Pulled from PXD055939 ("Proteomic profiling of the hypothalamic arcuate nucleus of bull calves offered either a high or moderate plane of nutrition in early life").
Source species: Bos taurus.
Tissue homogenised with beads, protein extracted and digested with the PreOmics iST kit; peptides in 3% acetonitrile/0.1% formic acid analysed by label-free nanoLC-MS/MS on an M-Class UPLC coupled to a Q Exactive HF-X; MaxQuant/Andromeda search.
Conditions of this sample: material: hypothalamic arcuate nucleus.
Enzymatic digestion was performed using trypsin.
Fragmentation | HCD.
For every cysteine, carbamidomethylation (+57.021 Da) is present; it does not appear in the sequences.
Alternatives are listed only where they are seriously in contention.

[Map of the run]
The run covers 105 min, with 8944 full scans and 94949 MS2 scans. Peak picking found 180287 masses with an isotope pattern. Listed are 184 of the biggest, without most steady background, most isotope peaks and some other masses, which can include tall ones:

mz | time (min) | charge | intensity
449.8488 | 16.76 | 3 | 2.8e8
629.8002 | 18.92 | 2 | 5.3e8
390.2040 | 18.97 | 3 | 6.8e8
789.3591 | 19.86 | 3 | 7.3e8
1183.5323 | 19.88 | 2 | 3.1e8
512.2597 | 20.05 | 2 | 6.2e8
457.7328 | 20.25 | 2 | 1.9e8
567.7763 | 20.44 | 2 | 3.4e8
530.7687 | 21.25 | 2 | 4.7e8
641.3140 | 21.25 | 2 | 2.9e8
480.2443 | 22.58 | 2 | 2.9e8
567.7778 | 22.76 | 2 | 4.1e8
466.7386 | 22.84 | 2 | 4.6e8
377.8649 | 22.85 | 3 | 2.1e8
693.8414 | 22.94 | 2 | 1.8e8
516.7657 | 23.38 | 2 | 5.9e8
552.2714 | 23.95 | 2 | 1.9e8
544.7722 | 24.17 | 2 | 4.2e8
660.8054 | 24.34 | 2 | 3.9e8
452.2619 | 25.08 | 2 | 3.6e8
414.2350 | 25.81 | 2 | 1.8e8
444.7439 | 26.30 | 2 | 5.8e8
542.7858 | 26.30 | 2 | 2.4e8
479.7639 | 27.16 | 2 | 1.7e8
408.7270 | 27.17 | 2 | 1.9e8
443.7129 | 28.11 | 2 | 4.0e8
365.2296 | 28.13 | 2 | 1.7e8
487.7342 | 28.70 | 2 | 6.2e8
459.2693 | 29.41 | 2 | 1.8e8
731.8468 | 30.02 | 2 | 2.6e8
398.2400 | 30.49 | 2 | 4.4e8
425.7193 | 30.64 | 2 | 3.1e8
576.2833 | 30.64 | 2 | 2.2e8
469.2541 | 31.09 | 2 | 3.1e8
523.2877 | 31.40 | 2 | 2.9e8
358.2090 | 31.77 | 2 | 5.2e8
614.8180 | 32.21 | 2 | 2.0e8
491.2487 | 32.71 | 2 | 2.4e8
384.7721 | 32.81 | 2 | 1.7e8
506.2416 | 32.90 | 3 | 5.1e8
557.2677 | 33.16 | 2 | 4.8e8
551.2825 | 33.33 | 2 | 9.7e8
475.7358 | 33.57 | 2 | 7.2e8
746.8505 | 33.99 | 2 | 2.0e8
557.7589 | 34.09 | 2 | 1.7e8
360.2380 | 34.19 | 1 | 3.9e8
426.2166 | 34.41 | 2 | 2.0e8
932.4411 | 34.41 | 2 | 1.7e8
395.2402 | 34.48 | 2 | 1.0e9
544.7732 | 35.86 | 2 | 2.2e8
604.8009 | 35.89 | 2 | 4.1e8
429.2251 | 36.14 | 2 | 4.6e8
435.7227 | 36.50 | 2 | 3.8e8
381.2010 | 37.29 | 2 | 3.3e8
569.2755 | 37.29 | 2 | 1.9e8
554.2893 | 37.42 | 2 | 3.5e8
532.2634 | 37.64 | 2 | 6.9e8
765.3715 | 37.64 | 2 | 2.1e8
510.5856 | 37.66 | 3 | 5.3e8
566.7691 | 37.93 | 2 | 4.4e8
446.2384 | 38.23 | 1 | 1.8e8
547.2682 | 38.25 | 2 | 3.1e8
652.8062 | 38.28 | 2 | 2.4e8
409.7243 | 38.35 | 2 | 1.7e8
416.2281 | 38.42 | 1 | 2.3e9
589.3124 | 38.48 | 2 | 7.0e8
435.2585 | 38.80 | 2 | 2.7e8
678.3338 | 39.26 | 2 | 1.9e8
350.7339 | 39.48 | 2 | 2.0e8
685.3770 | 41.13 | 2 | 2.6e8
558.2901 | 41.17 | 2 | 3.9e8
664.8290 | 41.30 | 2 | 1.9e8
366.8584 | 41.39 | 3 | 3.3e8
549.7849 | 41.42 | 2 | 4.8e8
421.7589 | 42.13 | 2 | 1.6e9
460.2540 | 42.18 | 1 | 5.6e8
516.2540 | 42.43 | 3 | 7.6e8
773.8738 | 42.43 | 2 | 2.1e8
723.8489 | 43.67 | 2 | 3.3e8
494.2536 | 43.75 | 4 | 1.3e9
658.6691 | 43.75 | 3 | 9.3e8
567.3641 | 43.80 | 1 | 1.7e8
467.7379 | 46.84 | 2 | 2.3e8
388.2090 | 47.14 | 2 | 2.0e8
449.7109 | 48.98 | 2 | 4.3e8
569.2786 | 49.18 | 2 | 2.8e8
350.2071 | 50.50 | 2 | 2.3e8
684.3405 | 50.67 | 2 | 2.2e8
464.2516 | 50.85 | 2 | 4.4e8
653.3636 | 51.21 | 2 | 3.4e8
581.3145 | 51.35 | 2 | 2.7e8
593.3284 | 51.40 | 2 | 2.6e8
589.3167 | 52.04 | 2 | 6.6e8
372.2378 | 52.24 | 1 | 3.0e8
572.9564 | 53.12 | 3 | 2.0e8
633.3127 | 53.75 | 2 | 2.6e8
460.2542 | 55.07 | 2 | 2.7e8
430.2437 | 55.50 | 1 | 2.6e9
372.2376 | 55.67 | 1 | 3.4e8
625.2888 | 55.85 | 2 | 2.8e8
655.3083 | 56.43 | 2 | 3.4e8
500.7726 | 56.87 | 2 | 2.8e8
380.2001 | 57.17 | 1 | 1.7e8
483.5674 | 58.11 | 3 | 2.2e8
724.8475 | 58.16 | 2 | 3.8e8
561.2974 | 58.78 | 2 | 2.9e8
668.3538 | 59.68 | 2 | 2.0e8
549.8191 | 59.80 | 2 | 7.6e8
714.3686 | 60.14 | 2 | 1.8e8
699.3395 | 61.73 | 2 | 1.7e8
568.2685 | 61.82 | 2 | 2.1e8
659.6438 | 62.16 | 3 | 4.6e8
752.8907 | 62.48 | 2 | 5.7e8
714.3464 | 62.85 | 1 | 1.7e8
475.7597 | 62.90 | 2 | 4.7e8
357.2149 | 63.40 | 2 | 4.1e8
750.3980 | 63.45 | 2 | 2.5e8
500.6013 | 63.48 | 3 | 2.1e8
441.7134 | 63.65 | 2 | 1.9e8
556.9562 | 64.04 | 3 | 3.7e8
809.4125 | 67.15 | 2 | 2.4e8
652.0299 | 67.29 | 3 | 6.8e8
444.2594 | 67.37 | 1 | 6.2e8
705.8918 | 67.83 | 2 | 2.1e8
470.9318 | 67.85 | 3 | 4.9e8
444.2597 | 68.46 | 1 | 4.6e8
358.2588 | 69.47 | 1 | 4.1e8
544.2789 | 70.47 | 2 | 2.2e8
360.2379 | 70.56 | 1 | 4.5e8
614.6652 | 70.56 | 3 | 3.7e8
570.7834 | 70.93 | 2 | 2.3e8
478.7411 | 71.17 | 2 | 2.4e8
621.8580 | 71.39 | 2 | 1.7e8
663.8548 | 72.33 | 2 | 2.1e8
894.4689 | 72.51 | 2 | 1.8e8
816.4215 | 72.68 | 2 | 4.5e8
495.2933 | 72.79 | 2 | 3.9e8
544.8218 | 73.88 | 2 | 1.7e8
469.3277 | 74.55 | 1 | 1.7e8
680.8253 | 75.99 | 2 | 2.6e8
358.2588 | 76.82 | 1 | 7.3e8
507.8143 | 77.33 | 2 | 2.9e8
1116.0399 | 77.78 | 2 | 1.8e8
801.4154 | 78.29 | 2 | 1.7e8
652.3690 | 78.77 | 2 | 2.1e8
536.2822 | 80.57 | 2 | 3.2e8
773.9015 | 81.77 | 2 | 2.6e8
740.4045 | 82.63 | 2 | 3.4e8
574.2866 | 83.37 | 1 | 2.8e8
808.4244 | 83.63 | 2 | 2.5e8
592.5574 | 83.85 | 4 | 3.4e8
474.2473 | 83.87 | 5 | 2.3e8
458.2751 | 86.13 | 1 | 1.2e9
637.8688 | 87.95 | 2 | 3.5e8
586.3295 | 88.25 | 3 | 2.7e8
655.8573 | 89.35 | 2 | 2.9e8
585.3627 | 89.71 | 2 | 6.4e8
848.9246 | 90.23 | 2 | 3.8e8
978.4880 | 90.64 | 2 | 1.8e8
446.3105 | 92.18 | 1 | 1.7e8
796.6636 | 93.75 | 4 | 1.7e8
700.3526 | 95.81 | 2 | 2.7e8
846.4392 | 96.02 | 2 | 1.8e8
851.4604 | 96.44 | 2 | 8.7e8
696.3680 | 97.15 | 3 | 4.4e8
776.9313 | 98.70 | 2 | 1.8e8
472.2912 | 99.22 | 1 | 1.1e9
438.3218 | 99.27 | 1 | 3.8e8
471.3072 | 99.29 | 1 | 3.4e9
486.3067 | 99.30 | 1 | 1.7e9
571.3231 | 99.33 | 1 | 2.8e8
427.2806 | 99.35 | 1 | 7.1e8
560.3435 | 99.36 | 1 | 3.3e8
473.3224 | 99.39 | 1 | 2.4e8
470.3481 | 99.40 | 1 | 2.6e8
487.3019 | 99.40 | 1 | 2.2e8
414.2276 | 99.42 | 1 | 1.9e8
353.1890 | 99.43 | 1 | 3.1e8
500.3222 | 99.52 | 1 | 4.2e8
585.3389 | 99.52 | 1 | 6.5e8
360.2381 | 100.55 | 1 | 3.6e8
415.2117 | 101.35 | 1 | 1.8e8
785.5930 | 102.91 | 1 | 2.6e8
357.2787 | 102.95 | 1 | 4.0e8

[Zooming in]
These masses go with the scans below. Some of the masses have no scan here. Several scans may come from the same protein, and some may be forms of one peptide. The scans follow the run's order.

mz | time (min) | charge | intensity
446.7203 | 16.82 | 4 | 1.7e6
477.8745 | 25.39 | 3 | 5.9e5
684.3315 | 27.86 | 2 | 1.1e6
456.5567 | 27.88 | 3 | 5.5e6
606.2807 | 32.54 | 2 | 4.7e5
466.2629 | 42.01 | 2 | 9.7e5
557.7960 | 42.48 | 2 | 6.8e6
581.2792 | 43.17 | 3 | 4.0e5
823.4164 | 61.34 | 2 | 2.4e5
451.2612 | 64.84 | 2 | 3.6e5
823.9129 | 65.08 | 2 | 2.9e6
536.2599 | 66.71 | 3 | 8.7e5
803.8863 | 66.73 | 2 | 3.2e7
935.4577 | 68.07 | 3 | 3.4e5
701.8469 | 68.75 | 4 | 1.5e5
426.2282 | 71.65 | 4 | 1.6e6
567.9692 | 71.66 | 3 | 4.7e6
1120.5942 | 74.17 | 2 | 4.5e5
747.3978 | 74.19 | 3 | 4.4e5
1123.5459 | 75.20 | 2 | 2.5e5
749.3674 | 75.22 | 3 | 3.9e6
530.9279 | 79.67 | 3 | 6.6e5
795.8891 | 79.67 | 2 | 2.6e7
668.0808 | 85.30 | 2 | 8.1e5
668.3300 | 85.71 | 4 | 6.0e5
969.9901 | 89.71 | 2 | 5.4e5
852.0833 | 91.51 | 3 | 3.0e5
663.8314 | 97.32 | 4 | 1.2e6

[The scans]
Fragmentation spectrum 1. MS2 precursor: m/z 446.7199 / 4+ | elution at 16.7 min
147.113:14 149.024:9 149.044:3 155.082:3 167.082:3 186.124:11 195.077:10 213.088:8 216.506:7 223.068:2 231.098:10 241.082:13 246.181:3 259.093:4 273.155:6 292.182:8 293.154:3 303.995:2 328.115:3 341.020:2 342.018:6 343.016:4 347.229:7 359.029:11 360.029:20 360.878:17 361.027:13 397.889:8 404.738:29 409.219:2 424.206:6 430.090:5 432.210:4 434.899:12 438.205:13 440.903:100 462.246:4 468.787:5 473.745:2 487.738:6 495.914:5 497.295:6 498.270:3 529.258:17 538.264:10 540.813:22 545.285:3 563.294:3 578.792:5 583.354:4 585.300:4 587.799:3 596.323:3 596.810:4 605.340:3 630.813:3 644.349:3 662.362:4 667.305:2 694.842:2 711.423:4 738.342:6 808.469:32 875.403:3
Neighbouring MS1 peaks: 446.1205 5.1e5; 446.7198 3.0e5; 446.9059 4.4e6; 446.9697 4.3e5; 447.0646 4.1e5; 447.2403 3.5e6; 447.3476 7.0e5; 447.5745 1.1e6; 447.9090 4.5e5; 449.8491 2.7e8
Fragment matches: no assignments
Leading candidate: no peptide assigned

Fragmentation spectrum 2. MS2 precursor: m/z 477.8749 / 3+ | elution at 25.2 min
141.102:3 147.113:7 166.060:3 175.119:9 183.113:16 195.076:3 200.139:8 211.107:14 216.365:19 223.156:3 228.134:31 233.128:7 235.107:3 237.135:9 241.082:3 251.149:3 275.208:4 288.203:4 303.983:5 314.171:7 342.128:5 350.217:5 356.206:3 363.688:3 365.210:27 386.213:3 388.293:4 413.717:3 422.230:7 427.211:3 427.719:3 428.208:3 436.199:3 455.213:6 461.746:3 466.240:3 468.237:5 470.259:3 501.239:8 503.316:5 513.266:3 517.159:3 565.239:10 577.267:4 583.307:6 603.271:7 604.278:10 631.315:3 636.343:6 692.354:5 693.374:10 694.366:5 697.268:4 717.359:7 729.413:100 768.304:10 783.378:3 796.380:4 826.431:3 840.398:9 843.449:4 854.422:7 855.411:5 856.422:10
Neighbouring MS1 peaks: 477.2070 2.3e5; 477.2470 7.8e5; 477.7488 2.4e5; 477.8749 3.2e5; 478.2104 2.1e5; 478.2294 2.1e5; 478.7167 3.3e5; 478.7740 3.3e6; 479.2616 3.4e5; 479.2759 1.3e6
Fragment matches: 175.119 -> y1 +R | 565.239 -> y5 | 697.268 -> b7 | 768.304 -> b8 +A | 386.213 -> y4-CH4SO | 501.239 -> y5-CH4SO
Leading candidate: CGHGLDGAVDM[+15.9949]GAR [0.90]
Source protein: Aldehyde dehydrogenase family 16 member A1 (ALDH16A1, A6QR56)

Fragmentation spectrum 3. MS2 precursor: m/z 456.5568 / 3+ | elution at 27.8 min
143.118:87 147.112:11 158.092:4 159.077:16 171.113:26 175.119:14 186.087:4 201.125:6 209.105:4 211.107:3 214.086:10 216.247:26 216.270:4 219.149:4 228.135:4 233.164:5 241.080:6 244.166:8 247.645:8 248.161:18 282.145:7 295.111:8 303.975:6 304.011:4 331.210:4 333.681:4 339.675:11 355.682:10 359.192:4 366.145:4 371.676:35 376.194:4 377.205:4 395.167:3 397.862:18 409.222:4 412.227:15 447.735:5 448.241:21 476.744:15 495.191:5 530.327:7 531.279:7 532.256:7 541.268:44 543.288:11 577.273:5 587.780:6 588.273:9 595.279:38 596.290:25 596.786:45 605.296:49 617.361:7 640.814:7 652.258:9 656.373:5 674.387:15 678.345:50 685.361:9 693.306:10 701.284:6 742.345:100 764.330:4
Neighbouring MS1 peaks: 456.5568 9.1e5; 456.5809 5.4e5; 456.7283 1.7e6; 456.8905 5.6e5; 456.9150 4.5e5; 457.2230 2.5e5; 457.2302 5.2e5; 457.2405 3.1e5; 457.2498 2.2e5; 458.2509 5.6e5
Fragment matches: 175.119 -> y1 +R | 247.645 -> y3++ +YR | 355.682 -> y5++ +SE | 412.227 -> y6++ +I | 476.744 -> y7++ +E | 541.268 -> y8++ +E | 605.296 -> y9++ +Q | 640.814 -> y10++ +A | 159.077 -> b2 +SA | 158.092 -> y1-NH3 | 532.256 -> y8-H2O++ | 596.290 -> y9-H2O++ | 596.786 -> y9-NH3++ | 588.273 -> b10-H2O++
Leading candidate: SAQEEISEYRR [0.99]
Source protein: Neurofilament heavy polypeptide (NEFH, A0AAA9TL86)

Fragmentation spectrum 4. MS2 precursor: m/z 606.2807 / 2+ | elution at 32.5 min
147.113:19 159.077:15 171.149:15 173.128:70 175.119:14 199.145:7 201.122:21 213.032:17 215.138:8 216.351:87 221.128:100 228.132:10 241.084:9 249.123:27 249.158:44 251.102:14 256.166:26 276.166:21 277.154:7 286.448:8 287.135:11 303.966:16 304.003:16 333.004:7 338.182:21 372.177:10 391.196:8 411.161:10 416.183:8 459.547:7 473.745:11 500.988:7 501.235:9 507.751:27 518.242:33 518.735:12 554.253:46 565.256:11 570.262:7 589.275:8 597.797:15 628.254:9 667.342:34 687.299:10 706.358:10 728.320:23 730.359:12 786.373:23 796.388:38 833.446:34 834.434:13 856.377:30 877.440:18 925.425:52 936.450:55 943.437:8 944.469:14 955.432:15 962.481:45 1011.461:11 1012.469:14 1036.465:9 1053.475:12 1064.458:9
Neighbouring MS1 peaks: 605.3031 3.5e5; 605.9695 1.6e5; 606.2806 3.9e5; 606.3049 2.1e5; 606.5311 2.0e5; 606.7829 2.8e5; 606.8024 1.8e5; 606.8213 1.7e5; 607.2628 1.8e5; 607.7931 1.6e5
Fragment matches: 175.119 -> y1 +R | 338.182 -> y2 +Y | 554.253 -> y4 +SE | 667.342 -> y5 +I | 796.388 -> y6 +E | 925.425 -> y7 +E | 1053.475 -> y8 +Q | 159.077 -> b2 +SA | 287.135 -> b3 +Q | 416.183 -> b4 +E | 1036.465 -> y8-NH3 | 518.242 -> y8-H2O++ | 518.735 -> y8-NH3++ | 728.320 -> b7-NH3 | 856.377 -> b8-H2O | 372.177 -> internal EEI
Leading candidate: SAQEEISEYR [0.99]
Source protein: Neurofilament heavy polypeptide (NEFH, A0AAA9TL86)

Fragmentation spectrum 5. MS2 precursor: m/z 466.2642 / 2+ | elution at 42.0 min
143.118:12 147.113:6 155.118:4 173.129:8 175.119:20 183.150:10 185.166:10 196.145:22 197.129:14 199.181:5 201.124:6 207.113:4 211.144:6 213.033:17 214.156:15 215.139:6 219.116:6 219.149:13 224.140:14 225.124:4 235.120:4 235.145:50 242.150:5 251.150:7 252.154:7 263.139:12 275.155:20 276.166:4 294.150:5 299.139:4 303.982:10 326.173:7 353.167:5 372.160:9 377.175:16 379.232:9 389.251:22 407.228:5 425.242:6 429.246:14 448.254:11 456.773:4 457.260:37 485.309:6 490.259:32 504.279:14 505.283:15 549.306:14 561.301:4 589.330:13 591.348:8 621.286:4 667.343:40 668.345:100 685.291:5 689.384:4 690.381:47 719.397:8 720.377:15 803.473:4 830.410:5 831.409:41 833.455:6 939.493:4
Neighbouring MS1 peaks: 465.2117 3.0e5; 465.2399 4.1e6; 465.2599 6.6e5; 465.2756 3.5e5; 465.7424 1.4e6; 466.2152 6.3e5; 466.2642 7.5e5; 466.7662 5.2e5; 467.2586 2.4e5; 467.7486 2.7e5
Fragment matches: 175.119 -> y1 +R | 377.175 -> y3 +SD | 490.259 -> y4 +L | 589.330 -> y5 +V | 690.381 -> y6 +T | 803.473 -> y7 +L | 242.150 -> b2 +QL | 224.140 -> b2-H2O | 225.124 -> b2-NH3 | 326.173 -> b3-NH3 | 425.242 -> b4-NH3 | 214.156 -> a2 | 457.260 -> precursor-H2O++
Leading candidate: QLTVLSDR [0.99]
Source protein: Exportin-T (XPOT, E1B8Q8)

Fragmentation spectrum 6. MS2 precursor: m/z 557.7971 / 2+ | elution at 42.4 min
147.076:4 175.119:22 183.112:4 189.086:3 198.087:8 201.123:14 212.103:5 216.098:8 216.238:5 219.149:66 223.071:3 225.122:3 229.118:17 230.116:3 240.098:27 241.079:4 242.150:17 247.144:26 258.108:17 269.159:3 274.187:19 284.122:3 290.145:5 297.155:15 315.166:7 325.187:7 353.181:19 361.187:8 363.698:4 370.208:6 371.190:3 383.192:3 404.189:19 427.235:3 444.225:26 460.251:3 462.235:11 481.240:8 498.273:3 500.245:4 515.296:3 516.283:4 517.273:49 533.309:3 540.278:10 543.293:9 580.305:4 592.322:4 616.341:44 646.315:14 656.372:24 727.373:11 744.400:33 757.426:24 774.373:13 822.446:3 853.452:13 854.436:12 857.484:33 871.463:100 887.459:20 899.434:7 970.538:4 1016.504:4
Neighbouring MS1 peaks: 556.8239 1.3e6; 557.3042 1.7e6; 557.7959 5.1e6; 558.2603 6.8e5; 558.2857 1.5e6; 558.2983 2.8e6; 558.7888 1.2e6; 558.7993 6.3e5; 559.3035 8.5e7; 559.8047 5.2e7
Fragment matches: 175.119 -> y1 +R | 290.145 -> y2 +D | 404.189 -> y3 +N | 517.273 -> y4 +L | 616.341 -> y5 +V | 744.400 -> y6 +Q | 857.484 -> y7 +L | 258.108 -> b2 +EQ | 371.190 -> b3 +L | 500.245 -> y4-NH3 | 727.373 -> y6-NH3 | 363.698 -> y6-H2O++ | 240.098 -> b2-H2O | 241.079 -> b2-NH3 | 353.181 -> b3-H2O | 481.240 -> b4-H2O | 580.305 -> b5-H2O | 230.116 -> a2 | 370.208 -> internal QLQ
Leading candidate: EQLQVLNDR [0.99]
Source protein: Neurofilament heavy polypeptide (NEFH, A0AAA9TL86)

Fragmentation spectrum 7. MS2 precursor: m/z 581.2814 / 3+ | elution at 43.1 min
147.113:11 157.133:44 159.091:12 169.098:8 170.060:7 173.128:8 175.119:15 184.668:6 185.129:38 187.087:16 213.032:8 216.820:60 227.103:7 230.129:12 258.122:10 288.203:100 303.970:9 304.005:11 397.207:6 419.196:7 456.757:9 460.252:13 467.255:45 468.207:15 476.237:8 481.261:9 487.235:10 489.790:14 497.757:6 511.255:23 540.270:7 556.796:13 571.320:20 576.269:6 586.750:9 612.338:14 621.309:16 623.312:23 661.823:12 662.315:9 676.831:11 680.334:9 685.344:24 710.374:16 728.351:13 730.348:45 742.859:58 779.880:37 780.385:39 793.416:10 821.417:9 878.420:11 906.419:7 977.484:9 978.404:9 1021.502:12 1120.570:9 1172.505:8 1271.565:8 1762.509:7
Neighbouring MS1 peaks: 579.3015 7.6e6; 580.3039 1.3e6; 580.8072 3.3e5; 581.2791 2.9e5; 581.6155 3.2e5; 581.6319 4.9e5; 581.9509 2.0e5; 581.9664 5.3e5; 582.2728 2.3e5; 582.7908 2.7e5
Fragment matches: 175.119 -> y1 +R | 456.757 -> y9++ | 556.796 -> y11++ +AE | 685.344 -> y13++ +QE | 742.859 -> y14++ +D | 258.122 -> b2 +AW | 676.831 -> y13-NH3++ | 230.129 -> a2 | 159.091 -> imm(W)
Leading candidate: AWDQEAEGAGPELGRR [0.90]
Source protein: Aldehyde dehydrogenase family 16 member A1 (ALDH16A1, A6QR56)
Further peaks fit a co-eluting peptide: ALVHERDEAVYGDLR [z=3] - 185.129 -> b2 | 288.203 -> y2 | 460.252 -> y4 | 623.312 -> y5 | 793.416 -> y7 | 1021.502 -> b9 | 1120.570 -> b10

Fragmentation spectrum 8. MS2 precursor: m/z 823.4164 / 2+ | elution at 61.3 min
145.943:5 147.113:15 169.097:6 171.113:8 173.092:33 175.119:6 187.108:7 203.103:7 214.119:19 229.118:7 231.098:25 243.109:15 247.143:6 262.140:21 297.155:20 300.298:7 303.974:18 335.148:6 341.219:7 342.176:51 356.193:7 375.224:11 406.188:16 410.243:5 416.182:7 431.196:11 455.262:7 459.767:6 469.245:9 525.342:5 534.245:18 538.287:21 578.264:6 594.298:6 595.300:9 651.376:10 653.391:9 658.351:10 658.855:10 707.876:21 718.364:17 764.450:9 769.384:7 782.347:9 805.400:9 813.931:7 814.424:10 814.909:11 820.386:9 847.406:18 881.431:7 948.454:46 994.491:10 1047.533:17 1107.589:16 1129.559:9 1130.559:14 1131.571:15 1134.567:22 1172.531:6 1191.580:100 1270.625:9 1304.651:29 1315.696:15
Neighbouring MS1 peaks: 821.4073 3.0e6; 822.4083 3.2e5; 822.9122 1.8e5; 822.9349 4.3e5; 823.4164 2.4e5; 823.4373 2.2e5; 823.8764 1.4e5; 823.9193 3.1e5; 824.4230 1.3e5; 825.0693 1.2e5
Fragment matches: 175.119 -> y1 +R | 335.148 -> y2 +C | 406.188 -> y3 +A | 534.245 -> y4 +Q | 718.364 -> y6 +AI | 847.406 -> y7 +E | 948.454 -> y8 +T | 1047.533 -> y9 +V | 1134.567 -> y10 +S | 1191.580 -> y11 +G | 1304.651 -> y12 +I | 214.119 -> b2 +VN | 342.176 -> b3 +Q | 455.262 -> b4 +I | 814.424 -> precursor-H2O++ | 814.909 -> precursor-NH3++ | 169.097 -> internal SV-H2O | 171.113 -> internal IG | 187.108 -> internal SV | 203.103 -> internal TE-CO | 231.098 -> internal TE | 243.109 -> internal NQ | 356.193 -> internal NQI
Leading candidate: VNQIGSVTEAIQACR [0.99]
Source protein: phosphopyruvate hydratase (ENO2, A6QR19)

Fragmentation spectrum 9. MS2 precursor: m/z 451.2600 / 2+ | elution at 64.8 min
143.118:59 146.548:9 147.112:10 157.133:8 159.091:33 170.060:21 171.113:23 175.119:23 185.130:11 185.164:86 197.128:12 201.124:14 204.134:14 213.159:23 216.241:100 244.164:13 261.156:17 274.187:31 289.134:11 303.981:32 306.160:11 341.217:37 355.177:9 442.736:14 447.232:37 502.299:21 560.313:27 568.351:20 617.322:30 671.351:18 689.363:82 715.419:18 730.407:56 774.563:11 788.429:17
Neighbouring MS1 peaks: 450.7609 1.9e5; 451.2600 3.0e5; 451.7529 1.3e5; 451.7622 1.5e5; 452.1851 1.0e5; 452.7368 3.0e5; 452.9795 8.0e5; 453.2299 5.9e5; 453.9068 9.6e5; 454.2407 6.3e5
Fragment matches: 147.112 -> y1 +K | 204.134 -> y2 +G | 261.156 -> y3 +G | 447.232 -> y4 +W | 560.313 -> y5 +L | 689.363 -> y6 +E | 788.429 -> y7 +V | 213.159 -> b2 +LV | 671.351 -> y6-H2O | 185.164 -> a2 | 159.091 -> imm(W)
Leading candidate: LVELWGGK [0.99]
Source protein: Exportin-T (XPOT, E1B8Q8)

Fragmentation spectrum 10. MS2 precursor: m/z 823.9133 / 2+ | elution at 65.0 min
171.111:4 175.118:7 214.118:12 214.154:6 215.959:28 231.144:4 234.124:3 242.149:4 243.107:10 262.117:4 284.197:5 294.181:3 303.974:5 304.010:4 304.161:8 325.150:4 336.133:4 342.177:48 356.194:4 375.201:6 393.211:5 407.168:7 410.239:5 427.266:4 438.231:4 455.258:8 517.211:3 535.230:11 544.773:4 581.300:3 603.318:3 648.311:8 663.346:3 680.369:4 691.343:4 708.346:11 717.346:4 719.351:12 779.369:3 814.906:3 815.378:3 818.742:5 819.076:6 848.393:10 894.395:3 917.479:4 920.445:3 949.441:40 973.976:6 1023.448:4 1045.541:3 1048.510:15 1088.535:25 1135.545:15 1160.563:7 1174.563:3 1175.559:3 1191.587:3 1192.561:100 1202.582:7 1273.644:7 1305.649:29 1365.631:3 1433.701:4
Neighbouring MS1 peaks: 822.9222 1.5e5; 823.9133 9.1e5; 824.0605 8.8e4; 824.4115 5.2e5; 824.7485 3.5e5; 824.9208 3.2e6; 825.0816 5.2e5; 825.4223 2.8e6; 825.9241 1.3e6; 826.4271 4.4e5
Compared with scan 8, this peptide measures about 0.99 Da heavier. Recurring here: scan 8's b2, b3, b4 and y1. Moved by the same mass: that scan's y4 to 535.230, y6 to 719.351, y7 to 848.393, y8 to 949.441, y9 to 1048.510.
Fragment matches: 175.118 -> y1 +R | 535.230 -> y4 +Q[+0.9840]AC | 648.311 -> y5 +I | 719.351 -> y6 +A | 848.393 -> y7 +E | 949.441 -> y8 +T | 1048.510 -> y9 +V | 1135.545 -> y10 +S | 1192.561 -> y11 +G | 1305.649 -> y12 +I | 1433.701 -> y13 +Q | 717.346 -> y13++ | 214.118 -> b2 +VN | 342.177 -> b3 +Q | 455.258 -> b4 +I | 1174.563 -> y11-H2O | 708.346 -> y13-H2O++ | 325.150 -> b3-NH3 | 438.231 -> b4-NH3 | 581.300 -> b6-H2O | 680.369 -> b7-H2O | 427.266 -> a4 | 814.906 -> precursor-H2O++ | 171.111 -> internal IG | 214.154 -> internal QI-CO | 242.149 -> internal QI | 243.107 -> internal NQ | 356.194 -> internal NQI | 1175.559 -> y11-H2O iso1
Leading candidate: VNQIGSVTEAIQ[+0.9840]ACR [0.85]
Source protein: phosphopyruvate hydratase (ENO2, A6QR19)

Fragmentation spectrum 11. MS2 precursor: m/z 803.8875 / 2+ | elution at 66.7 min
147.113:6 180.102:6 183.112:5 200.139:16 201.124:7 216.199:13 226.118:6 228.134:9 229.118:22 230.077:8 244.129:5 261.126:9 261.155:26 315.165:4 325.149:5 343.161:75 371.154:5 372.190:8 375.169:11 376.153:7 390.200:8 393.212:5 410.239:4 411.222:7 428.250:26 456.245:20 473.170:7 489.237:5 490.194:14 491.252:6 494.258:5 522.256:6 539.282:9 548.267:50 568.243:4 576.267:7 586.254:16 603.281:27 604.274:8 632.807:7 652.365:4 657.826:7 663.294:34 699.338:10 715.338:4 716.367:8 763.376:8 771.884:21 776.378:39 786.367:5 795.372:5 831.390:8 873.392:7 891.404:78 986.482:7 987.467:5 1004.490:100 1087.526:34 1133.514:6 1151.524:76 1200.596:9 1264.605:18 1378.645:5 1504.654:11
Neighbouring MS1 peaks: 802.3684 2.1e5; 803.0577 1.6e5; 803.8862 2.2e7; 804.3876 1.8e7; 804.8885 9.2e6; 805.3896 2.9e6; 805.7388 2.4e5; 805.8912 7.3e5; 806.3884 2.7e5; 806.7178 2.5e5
Fragment matches: 147.113 -> y1 +K | 261.155 -> y2 +N | 390.200 -> y3 +E | 548.267 -> y5 +GT | 663.294 -> y6 +D | 776.378 -> y7 +L | 891.404 -> y8 +D | 1004.490 -> y9 +L | 1151.524 -> y10 +M[+15.9949] | 576.267 -> y10++ | 1264.605 -> y11 +L | 632.807 -> y11++ | 1378.645 -> y12 +N | 229.118 -> b2 +LD | 343.161 -> b3 +N | 456.245 -> b4 +L | 603.281 -> b5 +M[+15.9949] | 716.367 -> b6 +L | 831.390 -> b7 +D | 244.129 -> y2-NH3 | 372.190 -> y3-H2O | 873.392 -> y8-H2O | 986.482 -> y9-H2O | 987.467 -> y9-NH3 | 1087.526 -> y10-CH4SO | 1133.514 -> y10-H2O | 325.149 -> b3-H2O | 539.282 -> b5-CH4SO | 586.254 -> b5-NH3 | 652.365 -> b6-CH4SO | 699.338 -> b6-NH3 | 201.124 -> a2 | 315.165 -> a3 | 428.250 -> a4 | 771.884 -> precursor-CH4SO++ | 795.372 -> precursor-NH3++ | 200.139 -> internal NL-CO | 228.134 -> internal NL | 230.077 -> internal DN | 261.126 -> internal LM[+15.9949] | 375.169 -> internal NLM[+15.9949] | 376.153 -> internal M[+15.9949]LD | 489.237 -> internal LM[+15.9949]LD | 490.194 -> internal DNLM[+15.9949]
Leading candidate: LDNLM[+15.9949]LDLDGTENK [0.99]
Source protein: phosphopyruvate hydratase (ENO2, A6QR19)

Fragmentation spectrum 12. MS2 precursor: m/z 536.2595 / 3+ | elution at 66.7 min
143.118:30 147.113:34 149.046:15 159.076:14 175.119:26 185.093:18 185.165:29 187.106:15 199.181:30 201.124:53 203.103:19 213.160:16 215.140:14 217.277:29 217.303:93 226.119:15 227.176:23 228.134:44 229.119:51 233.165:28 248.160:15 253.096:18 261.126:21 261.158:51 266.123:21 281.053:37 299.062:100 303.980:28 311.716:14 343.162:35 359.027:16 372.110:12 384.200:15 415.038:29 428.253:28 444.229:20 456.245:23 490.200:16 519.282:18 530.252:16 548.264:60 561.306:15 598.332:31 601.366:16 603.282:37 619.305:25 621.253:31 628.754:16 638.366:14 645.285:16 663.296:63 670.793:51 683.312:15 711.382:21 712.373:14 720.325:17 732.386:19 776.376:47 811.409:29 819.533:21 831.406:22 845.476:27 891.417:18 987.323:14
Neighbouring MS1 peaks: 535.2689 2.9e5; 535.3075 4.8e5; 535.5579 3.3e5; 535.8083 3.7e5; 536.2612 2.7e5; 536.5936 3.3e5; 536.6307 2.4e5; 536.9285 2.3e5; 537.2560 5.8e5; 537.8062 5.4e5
The same neutral mass as scan 11, at another charge and at about the same time. The peaks in common include scan 11's b4, b5, y1, y2, y5, y6, y7 and y8.
Fragment matches: 147.113 -> y1 +K | 261.158 -> y2 +N | 548.264 -> y5 +GTE | 663.296 -> y6 +D | 776.376 -> y7 +L | 891.417 -> y8 +D | 229.119 -> b2 +LD | 343.162 -> b3 +N | 456.245 -> b4 +L | 603.282 -> b5 +M[+15.9949] | 266.123 -> y5-NH3++ | 645.285 -> y6-H2O | 201.124 -> a2 | 428.253 -> a4 | 530.252 -> precursor-H2O+++ | 490.200 -> internal DNLM[+15.9949]
Leading candidate: LDNLM[+15.9949]LDLDGTENK [0.99]
Source protein: phosphopyruvate hydratase (ENO2, A6QR19)

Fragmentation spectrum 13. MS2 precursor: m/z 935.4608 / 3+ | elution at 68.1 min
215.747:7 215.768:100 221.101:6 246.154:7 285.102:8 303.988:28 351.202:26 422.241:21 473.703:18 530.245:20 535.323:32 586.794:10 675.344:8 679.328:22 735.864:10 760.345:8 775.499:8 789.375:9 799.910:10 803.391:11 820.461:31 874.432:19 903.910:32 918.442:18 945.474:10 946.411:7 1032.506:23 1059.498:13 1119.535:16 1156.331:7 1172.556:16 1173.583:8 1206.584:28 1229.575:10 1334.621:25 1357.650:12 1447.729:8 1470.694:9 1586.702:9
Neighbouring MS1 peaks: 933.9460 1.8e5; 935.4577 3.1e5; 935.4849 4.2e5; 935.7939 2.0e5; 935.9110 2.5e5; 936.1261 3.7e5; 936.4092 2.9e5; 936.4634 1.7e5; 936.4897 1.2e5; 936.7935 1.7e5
Fragment matches: 246.154 -> y2 +AR | 675.344 -> y6 | 803.391 -> y7 +Q | 874.432 -> y8 +A | 945.474 -> y9 +A | 1032.506 -> y10 +S | 1119.535 -> y11 +S | 1206.584 -> y12 +S | 1334.621 -> y13 +Q | 1447.729 -> y14 +I | 760.345 -> b6 | 946.411 -> b8 +GE | 473.703 -> b8++ | 1059.498 -> b9 +L | 530.245 -> b9++ | 1172.556 -> b10 +L | 586.794 -> b10++ | 1229.575 -> b11 +G | 1357.650 -> b12 +Q | 679.328 -> b12++ | 735.864 -> b13++ +I | 799.910 -> b14++ +Q
Leading candidate: HHQEEVGELLGQIQSSSAAQTQAEAR [0.99]
Source protein: Neurofilament heavy polypeptide (NEFH, A0AAA9TL86)

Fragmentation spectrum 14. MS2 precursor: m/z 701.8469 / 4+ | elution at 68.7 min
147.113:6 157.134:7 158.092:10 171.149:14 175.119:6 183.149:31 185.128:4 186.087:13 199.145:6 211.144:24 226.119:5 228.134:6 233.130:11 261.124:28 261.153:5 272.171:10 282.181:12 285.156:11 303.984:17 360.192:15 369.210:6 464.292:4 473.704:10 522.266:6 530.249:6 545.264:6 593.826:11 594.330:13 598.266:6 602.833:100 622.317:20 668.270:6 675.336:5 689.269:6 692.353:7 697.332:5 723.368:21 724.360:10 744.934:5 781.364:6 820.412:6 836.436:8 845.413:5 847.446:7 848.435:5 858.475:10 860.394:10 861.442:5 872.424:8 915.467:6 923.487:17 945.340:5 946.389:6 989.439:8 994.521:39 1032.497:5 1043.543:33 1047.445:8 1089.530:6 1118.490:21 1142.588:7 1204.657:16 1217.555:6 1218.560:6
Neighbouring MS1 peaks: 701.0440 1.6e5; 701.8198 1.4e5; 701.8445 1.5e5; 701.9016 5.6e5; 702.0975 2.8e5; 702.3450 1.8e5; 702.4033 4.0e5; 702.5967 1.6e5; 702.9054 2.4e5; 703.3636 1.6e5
Same neutral mass as scan 13, at another charge. The peaks in common include scan 13's b8, b8++, b9++, y6 and y10.
Fragment matches: 175.119 -> y1 +R | 675.336 -> y6 | 1032.497 -> y10 | 724.360 -> y14++ | 994.521 -> y19++ | 946.389 -> b8 | 473.704 -> b8++ | 530.249 -> b9++ +L | 158.092 -> y1-NH3 | 697.332 -> precursor-H2O++++
Leading candidate: HHQEEVGELLGQIQSSSAAQTQAEAR [0.90]
Source protein: Neurofilament heavy polypeptide (NEFH, A0AAA9TL86)
Further peaks fit a co-eluting peptide: NAVEEYVYEMR [z=2] - 186.087 -> b2 | 285.156 -> b3 | 598.266 -> y4 | 860.394 -> y6 | 989.439 -> y7 | 1118.490 -> y8 | 1217.555 -> y9

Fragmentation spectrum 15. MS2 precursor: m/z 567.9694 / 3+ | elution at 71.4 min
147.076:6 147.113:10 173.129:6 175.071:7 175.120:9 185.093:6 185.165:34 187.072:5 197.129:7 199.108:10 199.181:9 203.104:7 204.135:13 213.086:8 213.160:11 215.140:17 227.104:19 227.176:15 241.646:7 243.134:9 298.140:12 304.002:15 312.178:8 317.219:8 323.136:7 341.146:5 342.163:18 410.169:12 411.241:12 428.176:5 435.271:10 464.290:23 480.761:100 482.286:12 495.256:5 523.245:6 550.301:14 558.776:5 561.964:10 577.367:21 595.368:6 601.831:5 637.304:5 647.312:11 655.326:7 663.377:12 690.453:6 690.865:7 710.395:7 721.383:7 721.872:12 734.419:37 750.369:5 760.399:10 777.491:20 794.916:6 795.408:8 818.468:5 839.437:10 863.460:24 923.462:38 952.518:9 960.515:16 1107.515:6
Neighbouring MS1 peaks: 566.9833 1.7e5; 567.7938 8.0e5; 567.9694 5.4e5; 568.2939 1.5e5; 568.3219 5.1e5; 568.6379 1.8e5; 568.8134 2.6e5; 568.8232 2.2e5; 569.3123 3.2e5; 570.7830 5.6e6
Fragment matches: 175.120 -> y1 +R | 411.241 -> y3 +HV | 482.286 -> y4 +A | 241.646 -> y4++ | 595.368 -> y5 +I | 710.395 -> y6 +D | 839.437 -> y7 +E | 952.518 -> y8 +L | 601.831 -> y10++ +HL | 794.916 -> y13++ +EQE | 243.134 -> b2 +LE | 637.304 -> b5 +QEH | 750.369 -> b6 +L | 863.460 -> b7 +L | 1107.515 -> b9 +ED | 721.383 -> y12-H2O++ | 721.872 -> y12-NH3++ | 215.140 -> a2 | 561.964 -> precursor-H2O+++
Leading candidate: LEQEHLLEDIAHVR [0.99]
Source protein: Neurofilament heavy polypeptide (NEFH, A0AAA9TL86)
Further peaks fit a co-eluting peptide: ETQSIIFLGK [z=2] - 147.113 -> y1 | 204.135 -> y2 | 317.219 -> y3 | 464.290 -> y4 | 577.367 -> y5 | 690.453 -> y6 | 777.491 -> y7

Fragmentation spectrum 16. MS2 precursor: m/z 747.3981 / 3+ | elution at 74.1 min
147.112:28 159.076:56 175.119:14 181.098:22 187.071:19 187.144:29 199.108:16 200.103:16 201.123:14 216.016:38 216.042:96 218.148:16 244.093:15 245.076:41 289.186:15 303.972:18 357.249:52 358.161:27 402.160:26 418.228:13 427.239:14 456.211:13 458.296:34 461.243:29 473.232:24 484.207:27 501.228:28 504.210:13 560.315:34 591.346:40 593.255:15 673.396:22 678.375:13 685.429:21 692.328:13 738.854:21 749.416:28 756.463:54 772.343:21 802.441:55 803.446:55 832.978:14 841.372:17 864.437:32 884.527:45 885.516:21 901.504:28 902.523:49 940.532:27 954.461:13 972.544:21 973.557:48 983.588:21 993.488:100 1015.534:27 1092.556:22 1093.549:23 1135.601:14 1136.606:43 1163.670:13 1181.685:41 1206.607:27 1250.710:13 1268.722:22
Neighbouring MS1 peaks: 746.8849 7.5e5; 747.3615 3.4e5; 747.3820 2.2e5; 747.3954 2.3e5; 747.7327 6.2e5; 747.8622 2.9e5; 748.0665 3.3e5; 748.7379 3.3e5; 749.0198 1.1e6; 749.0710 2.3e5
Fragment matches: 147.112 -> y1 +K | 357.249 -> y3 +PI | 458.296 -> y4 +T | 685.429 -> y6 +QV | 756.463 -> y7 +A | 884.527 -> y8 +Q | 983.588 -> y9 +V | 1181.685 -> y11 +PT | 591.346 -> y11++ | 1268.722 -> y12 +S | 159.076 -> b2 +SA | 772.343 -> b8 | 1163.670 -> y11-H2O | 1250.710 -> y12-H2O | 841.372 -> b9-H2O | 954.461 -> b10-H2O | 358.161 -> internal DEL
Leading candidate: SAADELNASLSPTVQAQVTPIK [0.99]
Source protein: Peroxisomal trans-2-enoyl-CoA reductase (PECR, A0AAA9TJG9)

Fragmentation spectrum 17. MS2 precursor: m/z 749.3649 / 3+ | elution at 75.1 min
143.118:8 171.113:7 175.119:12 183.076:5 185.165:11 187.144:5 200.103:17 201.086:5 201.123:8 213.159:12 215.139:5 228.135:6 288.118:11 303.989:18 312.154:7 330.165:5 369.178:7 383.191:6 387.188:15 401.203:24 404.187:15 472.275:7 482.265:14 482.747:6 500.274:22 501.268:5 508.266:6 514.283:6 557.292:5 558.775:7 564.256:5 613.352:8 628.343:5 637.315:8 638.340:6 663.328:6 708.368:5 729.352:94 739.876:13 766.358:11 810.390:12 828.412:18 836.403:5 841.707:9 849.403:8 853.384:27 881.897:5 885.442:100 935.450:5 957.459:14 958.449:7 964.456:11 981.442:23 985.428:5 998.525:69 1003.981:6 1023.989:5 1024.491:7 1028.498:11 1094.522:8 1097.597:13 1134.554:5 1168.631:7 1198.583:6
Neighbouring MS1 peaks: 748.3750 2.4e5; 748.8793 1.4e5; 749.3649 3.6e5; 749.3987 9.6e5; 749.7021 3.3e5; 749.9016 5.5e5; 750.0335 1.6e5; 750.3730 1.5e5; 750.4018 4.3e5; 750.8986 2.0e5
Fragment matches: 175.119 -> y1 +R | 508.266 -> y3 +WF | 637.315 -> y4 +E | 766.358 -> y5 +E | 853.384 -> y6 +S | 981.442 -> y7 +Q | 1094.522 -> y8 +L | 1023.989 -> y17++ | 200.103 -> b2 +AQ | 369.178 -> b7++ | 482.747 -> b9++ +VQ | 958.449 -> y16-H2O++ | 183.076 -> b2-NH3 | 1134.554 -> b11-H2O | 1024.491 -> y17++ iso1
Leading candidate: AQLEGHTVQSTLQSEEWFR [0.99]
Source protein: Neurofilament heavy polypeptide (NEFH, A0AAA9TL86)
Further peaks fit a co-eluting peptide: LSEAVLGVPLDGGDR [z=2] - 201.123 -> b2 | 330.165 -> b3 | 401.203 -> b4 | 404.187 -> y4 | 500.274 -> b5 | 613.352 -> b6 | 729.352 -> y7 | 885.442 -> y9 | 998.525 -> y10 | 1097.597 -> y11 | 1168.631 -> y12

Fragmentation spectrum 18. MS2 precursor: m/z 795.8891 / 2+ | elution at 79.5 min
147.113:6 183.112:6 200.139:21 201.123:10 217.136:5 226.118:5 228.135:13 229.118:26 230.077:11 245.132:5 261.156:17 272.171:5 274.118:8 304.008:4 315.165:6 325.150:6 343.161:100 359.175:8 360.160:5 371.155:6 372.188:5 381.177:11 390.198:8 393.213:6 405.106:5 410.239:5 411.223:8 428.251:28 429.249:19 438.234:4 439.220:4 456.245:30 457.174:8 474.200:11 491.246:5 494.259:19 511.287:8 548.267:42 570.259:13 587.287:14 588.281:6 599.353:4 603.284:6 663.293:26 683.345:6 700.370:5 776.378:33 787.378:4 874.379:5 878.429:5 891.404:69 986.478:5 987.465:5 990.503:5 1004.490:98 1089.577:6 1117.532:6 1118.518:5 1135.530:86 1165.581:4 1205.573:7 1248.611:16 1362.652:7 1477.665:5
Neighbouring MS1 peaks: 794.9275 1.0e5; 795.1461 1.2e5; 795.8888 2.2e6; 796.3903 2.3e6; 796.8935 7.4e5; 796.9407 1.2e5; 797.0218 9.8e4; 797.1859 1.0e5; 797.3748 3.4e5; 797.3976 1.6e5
Relative to scan 12, this peptide measures about 15.99 Da lighter. Shared peaks include scan 12's b3, b4, y1, y2, y5, y6, y7 and y8. Moved by the same mass: that scan's b5 to 587.287.
Fragment matches: 147.113 -> y1 +K | 261.156 -> y2 +N | 390.198 -> y3 +E | 491.246 -> y4 +T | 548.267 -> y5 +G | 663.293 -> y6 +D | 776.378 -> y7 +L | 891.404 -> y8 +D | 1004.490 -> y9 +L | 1135.530 -> y10 +M | 1248.611 -> y11 +L | 1362.652 -> y12 +N | 229.118 -> b2 +LD | 343.161 -> b3 +N | 456.245 -> b4 +L | 587.287 -> b5 +M | 700.370 -> b6 +L | 372.188 -> y3-H2O | 874.379 -> y8-NH3 | 986.478 -> y9-H2O | 987.465 -> y9-NH3 | 325.150 -> b3-H2O | 438.234 -> b4-H2O | 439.220 -> b4-NH3 | 570.259 -> b5-NH3 | 683.345 -> b6-NH3 | 201.123 -> a2 | 315.165 -> a3 | 428.251 -> a4 | 787.378 -> precursor-NH3++ | 200.139 -> internal NL-CO | 217.136 -> internal LM-CO | 228.135 -> internal NL | 230.077 -> internal DN | 245.132 -> internal LM | 359.175 -> internal NLM | 360.160 -> internal MLD | 474.200 -> internal DNLM
Leading candidate: LDNLMLDLDGTENK [0.99]
Source protein: phosphopyruvate hydratase (ENO2, A6QR19)

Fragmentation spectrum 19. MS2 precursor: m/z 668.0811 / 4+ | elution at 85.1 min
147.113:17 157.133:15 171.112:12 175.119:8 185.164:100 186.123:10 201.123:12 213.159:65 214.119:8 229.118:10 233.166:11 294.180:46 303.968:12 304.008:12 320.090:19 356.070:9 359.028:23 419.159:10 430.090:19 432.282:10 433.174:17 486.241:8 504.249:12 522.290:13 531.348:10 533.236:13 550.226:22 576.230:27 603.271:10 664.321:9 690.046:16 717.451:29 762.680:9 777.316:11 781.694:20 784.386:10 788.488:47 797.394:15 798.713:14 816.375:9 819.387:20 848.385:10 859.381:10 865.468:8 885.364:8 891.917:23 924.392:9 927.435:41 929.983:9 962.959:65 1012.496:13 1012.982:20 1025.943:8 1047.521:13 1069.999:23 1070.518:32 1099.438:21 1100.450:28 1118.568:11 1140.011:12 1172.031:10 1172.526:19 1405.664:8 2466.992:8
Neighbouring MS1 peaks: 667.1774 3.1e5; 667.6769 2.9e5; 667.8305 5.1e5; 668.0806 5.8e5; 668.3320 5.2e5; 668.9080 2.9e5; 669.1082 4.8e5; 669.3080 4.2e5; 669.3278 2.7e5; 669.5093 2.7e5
Fragment matches: 147.113 -> y1 +K | 294.180 -> y2 +F | 522.290 -> y4 +LD | 891.917 -> y14++ | 927.435 -> y15++ +A | 962.959 -> y16++ +A | 1012.496 -> y17++ +V | 1069.999 -> y18++ +D | 762.680 -> y19+++ +M[+15.9949] | 1172.031 -> y20++ +G | 781.694 -> y20+++ | 819.387 -> y21+++ +I | 213.159 -> b2 +IV | 185.164 -> a2 | 320.090 -> internal GM[+15.9949]D | 419.159 -> internal GM[+15.9949]DV | 433.174 -> internal IGM[+15.9949]D | 1172.526 -> y20++ iso1
Leading candidate: IVIGM[+15.9949]DVAASEFYRDGKYDLDFK selected as M+1 [0.99]
Source protein: phosphopyruvate hydratase (ENO2, A6QR19)

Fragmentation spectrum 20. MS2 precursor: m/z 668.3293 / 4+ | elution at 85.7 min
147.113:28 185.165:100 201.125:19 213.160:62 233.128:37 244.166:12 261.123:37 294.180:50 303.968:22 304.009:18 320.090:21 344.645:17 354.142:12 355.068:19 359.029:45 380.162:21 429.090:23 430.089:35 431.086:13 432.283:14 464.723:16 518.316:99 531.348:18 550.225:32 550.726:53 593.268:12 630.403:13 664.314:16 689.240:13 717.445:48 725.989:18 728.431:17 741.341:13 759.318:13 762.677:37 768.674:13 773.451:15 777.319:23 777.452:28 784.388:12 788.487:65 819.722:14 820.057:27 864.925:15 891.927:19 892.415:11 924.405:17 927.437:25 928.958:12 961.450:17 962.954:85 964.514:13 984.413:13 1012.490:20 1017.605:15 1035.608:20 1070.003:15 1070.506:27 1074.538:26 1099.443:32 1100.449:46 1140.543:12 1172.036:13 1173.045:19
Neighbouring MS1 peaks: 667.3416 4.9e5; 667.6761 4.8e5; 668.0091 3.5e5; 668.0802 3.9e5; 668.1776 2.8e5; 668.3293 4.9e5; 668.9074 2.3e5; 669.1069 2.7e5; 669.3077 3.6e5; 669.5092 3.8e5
Fragment matches: 147.113 -> y1 +K | 294.180 -> y2 +F | 891.927 -> y14++ | 927.437 -> y15++ +A | 962.954 -> y16++ +A | 1012.490 -> y17++ +V | 1070.003 -> y18++ +D | 762.677 -> y19+++ +M[+15.9949] | 1172.036 -> y20++ +G | 213.160 -> b2 +IV | 185.165 -> a2 | 320.090 -> internal GM[+15.9949]D | 1070.506 -> y18++ iso1
Leading candidate: IVIGM[+15.9949]DVAASEFYRDGKYDLDFK selected as M+2 [0.90]
Source protein: phosphopyruvate hydratase (ENO2, A6QR19)

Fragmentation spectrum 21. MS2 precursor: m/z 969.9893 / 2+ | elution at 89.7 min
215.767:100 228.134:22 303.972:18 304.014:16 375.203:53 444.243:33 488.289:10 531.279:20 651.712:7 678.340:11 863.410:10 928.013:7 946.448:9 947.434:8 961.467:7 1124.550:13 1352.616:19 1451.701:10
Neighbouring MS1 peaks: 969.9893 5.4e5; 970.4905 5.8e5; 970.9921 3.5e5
Fragment matches: 444.243 -> y4 | 531.279 -> y5 +S | 678.340 -> y6 +F | 1124.550 -> y11 | 1352.616 -> y13 +NN | 1451.701 -> y14 +V | 228.134 -> b2 +IN | 375.203 -> b3 +F | 488.289 -> b4 +L | 961.467 -> precursor-NH3++
Leading candidate: INFLVNNGGGQFFSPAEK [0.90]
Source protein: Peroxisomal trans-2-enoyl-CoA reductase (PECR, A0AAA9TJG9)

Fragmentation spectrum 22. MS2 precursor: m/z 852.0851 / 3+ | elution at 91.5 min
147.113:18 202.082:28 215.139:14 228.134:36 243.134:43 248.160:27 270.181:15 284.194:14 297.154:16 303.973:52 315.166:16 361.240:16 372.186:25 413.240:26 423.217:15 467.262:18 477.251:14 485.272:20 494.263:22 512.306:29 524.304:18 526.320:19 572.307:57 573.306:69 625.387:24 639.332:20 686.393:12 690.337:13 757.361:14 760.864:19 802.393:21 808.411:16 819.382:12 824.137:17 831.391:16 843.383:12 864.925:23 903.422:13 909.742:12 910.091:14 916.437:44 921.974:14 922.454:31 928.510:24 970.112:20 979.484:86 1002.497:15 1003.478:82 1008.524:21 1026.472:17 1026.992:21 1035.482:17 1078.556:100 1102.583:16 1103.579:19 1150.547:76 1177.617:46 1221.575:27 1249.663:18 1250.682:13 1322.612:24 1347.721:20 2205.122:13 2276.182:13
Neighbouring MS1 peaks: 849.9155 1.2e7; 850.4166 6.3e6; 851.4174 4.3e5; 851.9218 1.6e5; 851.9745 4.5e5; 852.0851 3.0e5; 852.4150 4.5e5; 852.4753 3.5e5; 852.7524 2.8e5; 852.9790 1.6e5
Fragment matches: 147.113 -> y1 +K | 248.160 -> y2 +T | 361.240 -> y3 +L | 524.304 -> y4 +Y | 639.332 -> y5 +D | 802.393 -> y6 +Y | 916.437 -> y7 +N | 1003.478 -> y8 +S | 1150.547 -> y9 +F | 1221.575 -> y10 +A | 1322.612 -> y11 +T | 1035.482 -> y18++ | 228.134 -> b2 +IN | 315.166 -> b3 +S | 485.272 -> b5 +VA | 1103.579 -> b11 | 760.864 -> y13-H2O++ | 1026.472 -> y18-H2O++ | 1026.992 -> y18-NH3++ | 297.154 -> b3-H2O | 467.262 -> b5-H2O | 372.186 -> internal NSVA
Leading candidate: INSVAPGTIYSETAFSNYDYLTK [0.99]
Source protein: Peroxisomal trans-2-enoyl-CoA reductase (PECR, A0AAA9TJG9)

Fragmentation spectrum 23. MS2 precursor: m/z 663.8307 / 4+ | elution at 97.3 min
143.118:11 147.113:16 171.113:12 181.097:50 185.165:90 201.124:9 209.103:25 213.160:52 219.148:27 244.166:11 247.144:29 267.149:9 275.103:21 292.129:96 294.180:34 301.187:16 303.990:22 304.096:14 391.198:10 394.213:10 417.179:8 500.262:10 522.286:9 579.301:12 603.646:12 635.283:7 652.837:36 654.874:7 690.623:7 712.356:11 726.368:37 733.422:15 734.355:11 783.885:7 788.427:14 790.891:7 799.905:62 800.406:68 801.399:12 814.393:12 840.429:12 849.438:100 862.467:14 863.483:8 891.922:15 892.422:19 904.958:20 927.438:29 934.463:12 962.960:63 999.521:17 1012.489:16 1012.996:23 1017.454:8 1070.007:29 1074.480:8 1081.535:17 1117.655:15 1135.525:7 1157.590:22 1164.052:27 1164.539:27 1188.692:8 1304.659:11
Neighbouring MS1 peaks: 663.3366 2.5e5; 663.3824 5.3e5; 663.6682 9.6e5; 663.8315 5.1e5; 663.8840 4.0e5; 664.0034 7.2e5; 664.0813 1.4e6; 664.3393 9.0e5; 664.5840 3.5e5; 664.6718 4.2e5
Fragment matches: 147.113 -> y1 +K | 294.180 -> y2 +F | 522.286 -> y4 +LD | 783.885 -> y12++ | 891.922 -> y14++ +SE | 927.438 -> y15++ +A | 962.960 -> y16++ +A | 1012.489 -> y17++ +V | 1070.007 -> y18++ +D | 1135.525 -> y19++ +M | 213.160 -> b2 +IV | 391.198 -> y3-H2O | 185.165 -> a2 | 304.096 -> internal GMD | 417.179 -> internal IGMD | 892.422 -> y14++ iso1 | 1012.996 -> y17++ iso1
Leading candidate: IVIGMDVAASEFYRDGKYDLDFK [0.99]
Source protein: phosphopyruvate hydratase (ENO2, A6QR19)
Further peaks fit a co-eluting peptide: YQVFFFGTHETAFLGPK [z=3] - 244.166 -> y2 | 292.129 -> b2 | 301.187 -> y3 | 733.422 -> y7 | 862.467 -> y8 | 999.521 -> y9 | 1157.590 -> y11 | 1304.659 -> y12

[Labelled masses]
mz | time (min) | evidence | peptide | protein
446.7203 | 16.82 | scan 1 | unassigned | -
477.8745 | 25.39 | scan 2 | CGHGLDGAVDM[+15.9949]GAR | ALDH16A1
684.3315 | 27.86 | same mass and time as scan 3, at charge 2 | SAQEEISEYRR | NEFH
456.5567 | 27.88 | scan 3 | SAQEEISEYRR | NEFH
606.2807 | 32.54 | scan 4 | SAQEEISEYR | NEFH
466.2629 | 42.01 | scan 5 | QLTVLSDR | XPOT
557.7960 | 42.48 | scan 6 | EQLQVLNDR | NEFH
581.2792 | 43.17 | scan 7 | AWDQEAEGAGPELGRR | ALDH16A1
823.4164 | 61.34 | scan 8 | VNQIGSVTEAIQACR | ENO2
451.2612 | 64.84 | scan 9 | LVELWGGK | XPOT
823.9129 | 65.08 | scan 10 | VNQIGSVTEAIQ[+0.9840]ACR | ENO2
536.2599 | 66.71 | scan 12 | LDNLM[+15.9949]LDLDGTENK | ENO2
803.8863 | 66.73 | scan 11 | LDNLM[+15.9949]LDLDGTENK | ENO2
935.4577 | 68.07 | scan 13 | HHQEEVGELLGQIQSSSAAQTQAEAR | NEFH
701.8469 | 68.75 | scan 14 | HHQEEVGELLGQIQSSSAAQTQAEAR | NEFH
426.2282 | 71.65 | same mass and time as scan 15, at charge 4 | LEQEHLLEDIAHVR | NEFH
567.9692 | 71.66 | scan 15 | LEQEHLLEDIAHVR | NEFH
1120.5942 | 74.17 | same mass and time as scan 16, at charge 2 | SAADELNASLSPTVQAQVTPIK | PECR
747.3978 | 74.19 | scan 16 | SAADELNASLSPTVQAQVTPIK | PECR
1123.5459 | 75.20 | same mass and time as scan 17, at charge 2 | AQLEGHTVQSTLQSEEWFR | NEFH
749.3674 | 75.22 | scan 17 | AQLEGHTVQSTLQSEEWFR | NEFH
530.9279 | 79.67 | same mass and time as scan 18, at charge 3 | LDNLMLDLDGTENK | ENO2
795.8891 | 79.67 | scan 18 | LDNLMLDLDGTENK | ENO2
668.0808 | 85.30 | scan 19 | IVIGM[+15.9949]DVAASEFYRDGKYDLDFK selected as M+1 | ENO2
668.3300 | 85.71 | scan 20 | IVIGM[+15.9949]DVAASEFYRDGKYDLDFK selected as M+2 | ENO2
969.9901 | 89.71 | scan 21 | INFLVNNGGGQFFSPAEK | PECR
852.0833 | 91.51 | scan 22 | INSVAPGTIYSETAFSNYDYLTK | PECR
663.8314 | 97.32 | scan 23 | IVIGMDVAASEFYRDGKYDLDFK | ENO2

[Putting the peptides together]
- Scans 2 and 7: 2 peptides of Aldehyde dehydrogenase family 16 member A1 (ALDH16A1, A6QR56). These scans cover residues 332-345 and 772-787 of its 800 residues.
- Scans 3, 4, 6, 13, 14, 15 and 17: 6 peptides of Neurofilament heavy polypeptide (NEFH, A0AAA9TL86). These scans cover residues 94-102, 164-177, 228-253, 269-287 and 306-316 of its 1069 residues.
- Scans 5 and 9: 2 peptides of Exportin-T (XPOT, E1B8Q8). These scans cover residues 389-396 and 881-888 of its 991 residues.
- Scans 8, 10, 11, 12, 18, 19, 20 and 23: 3 peptides of phosphopyruvate hydratase (ENO2, A6QR19). These scans cover residues 90-103, 240-262 and 344-358 of its 434 residues.
- Scans 16, 21 and 22: 3 peptides of Peroxisomal trans-2-enoyl-CoA reductase (PECR, A0AAA9TJG9). These scans cover residues 59-80, 103-120 and 218-240 of its 325 residues.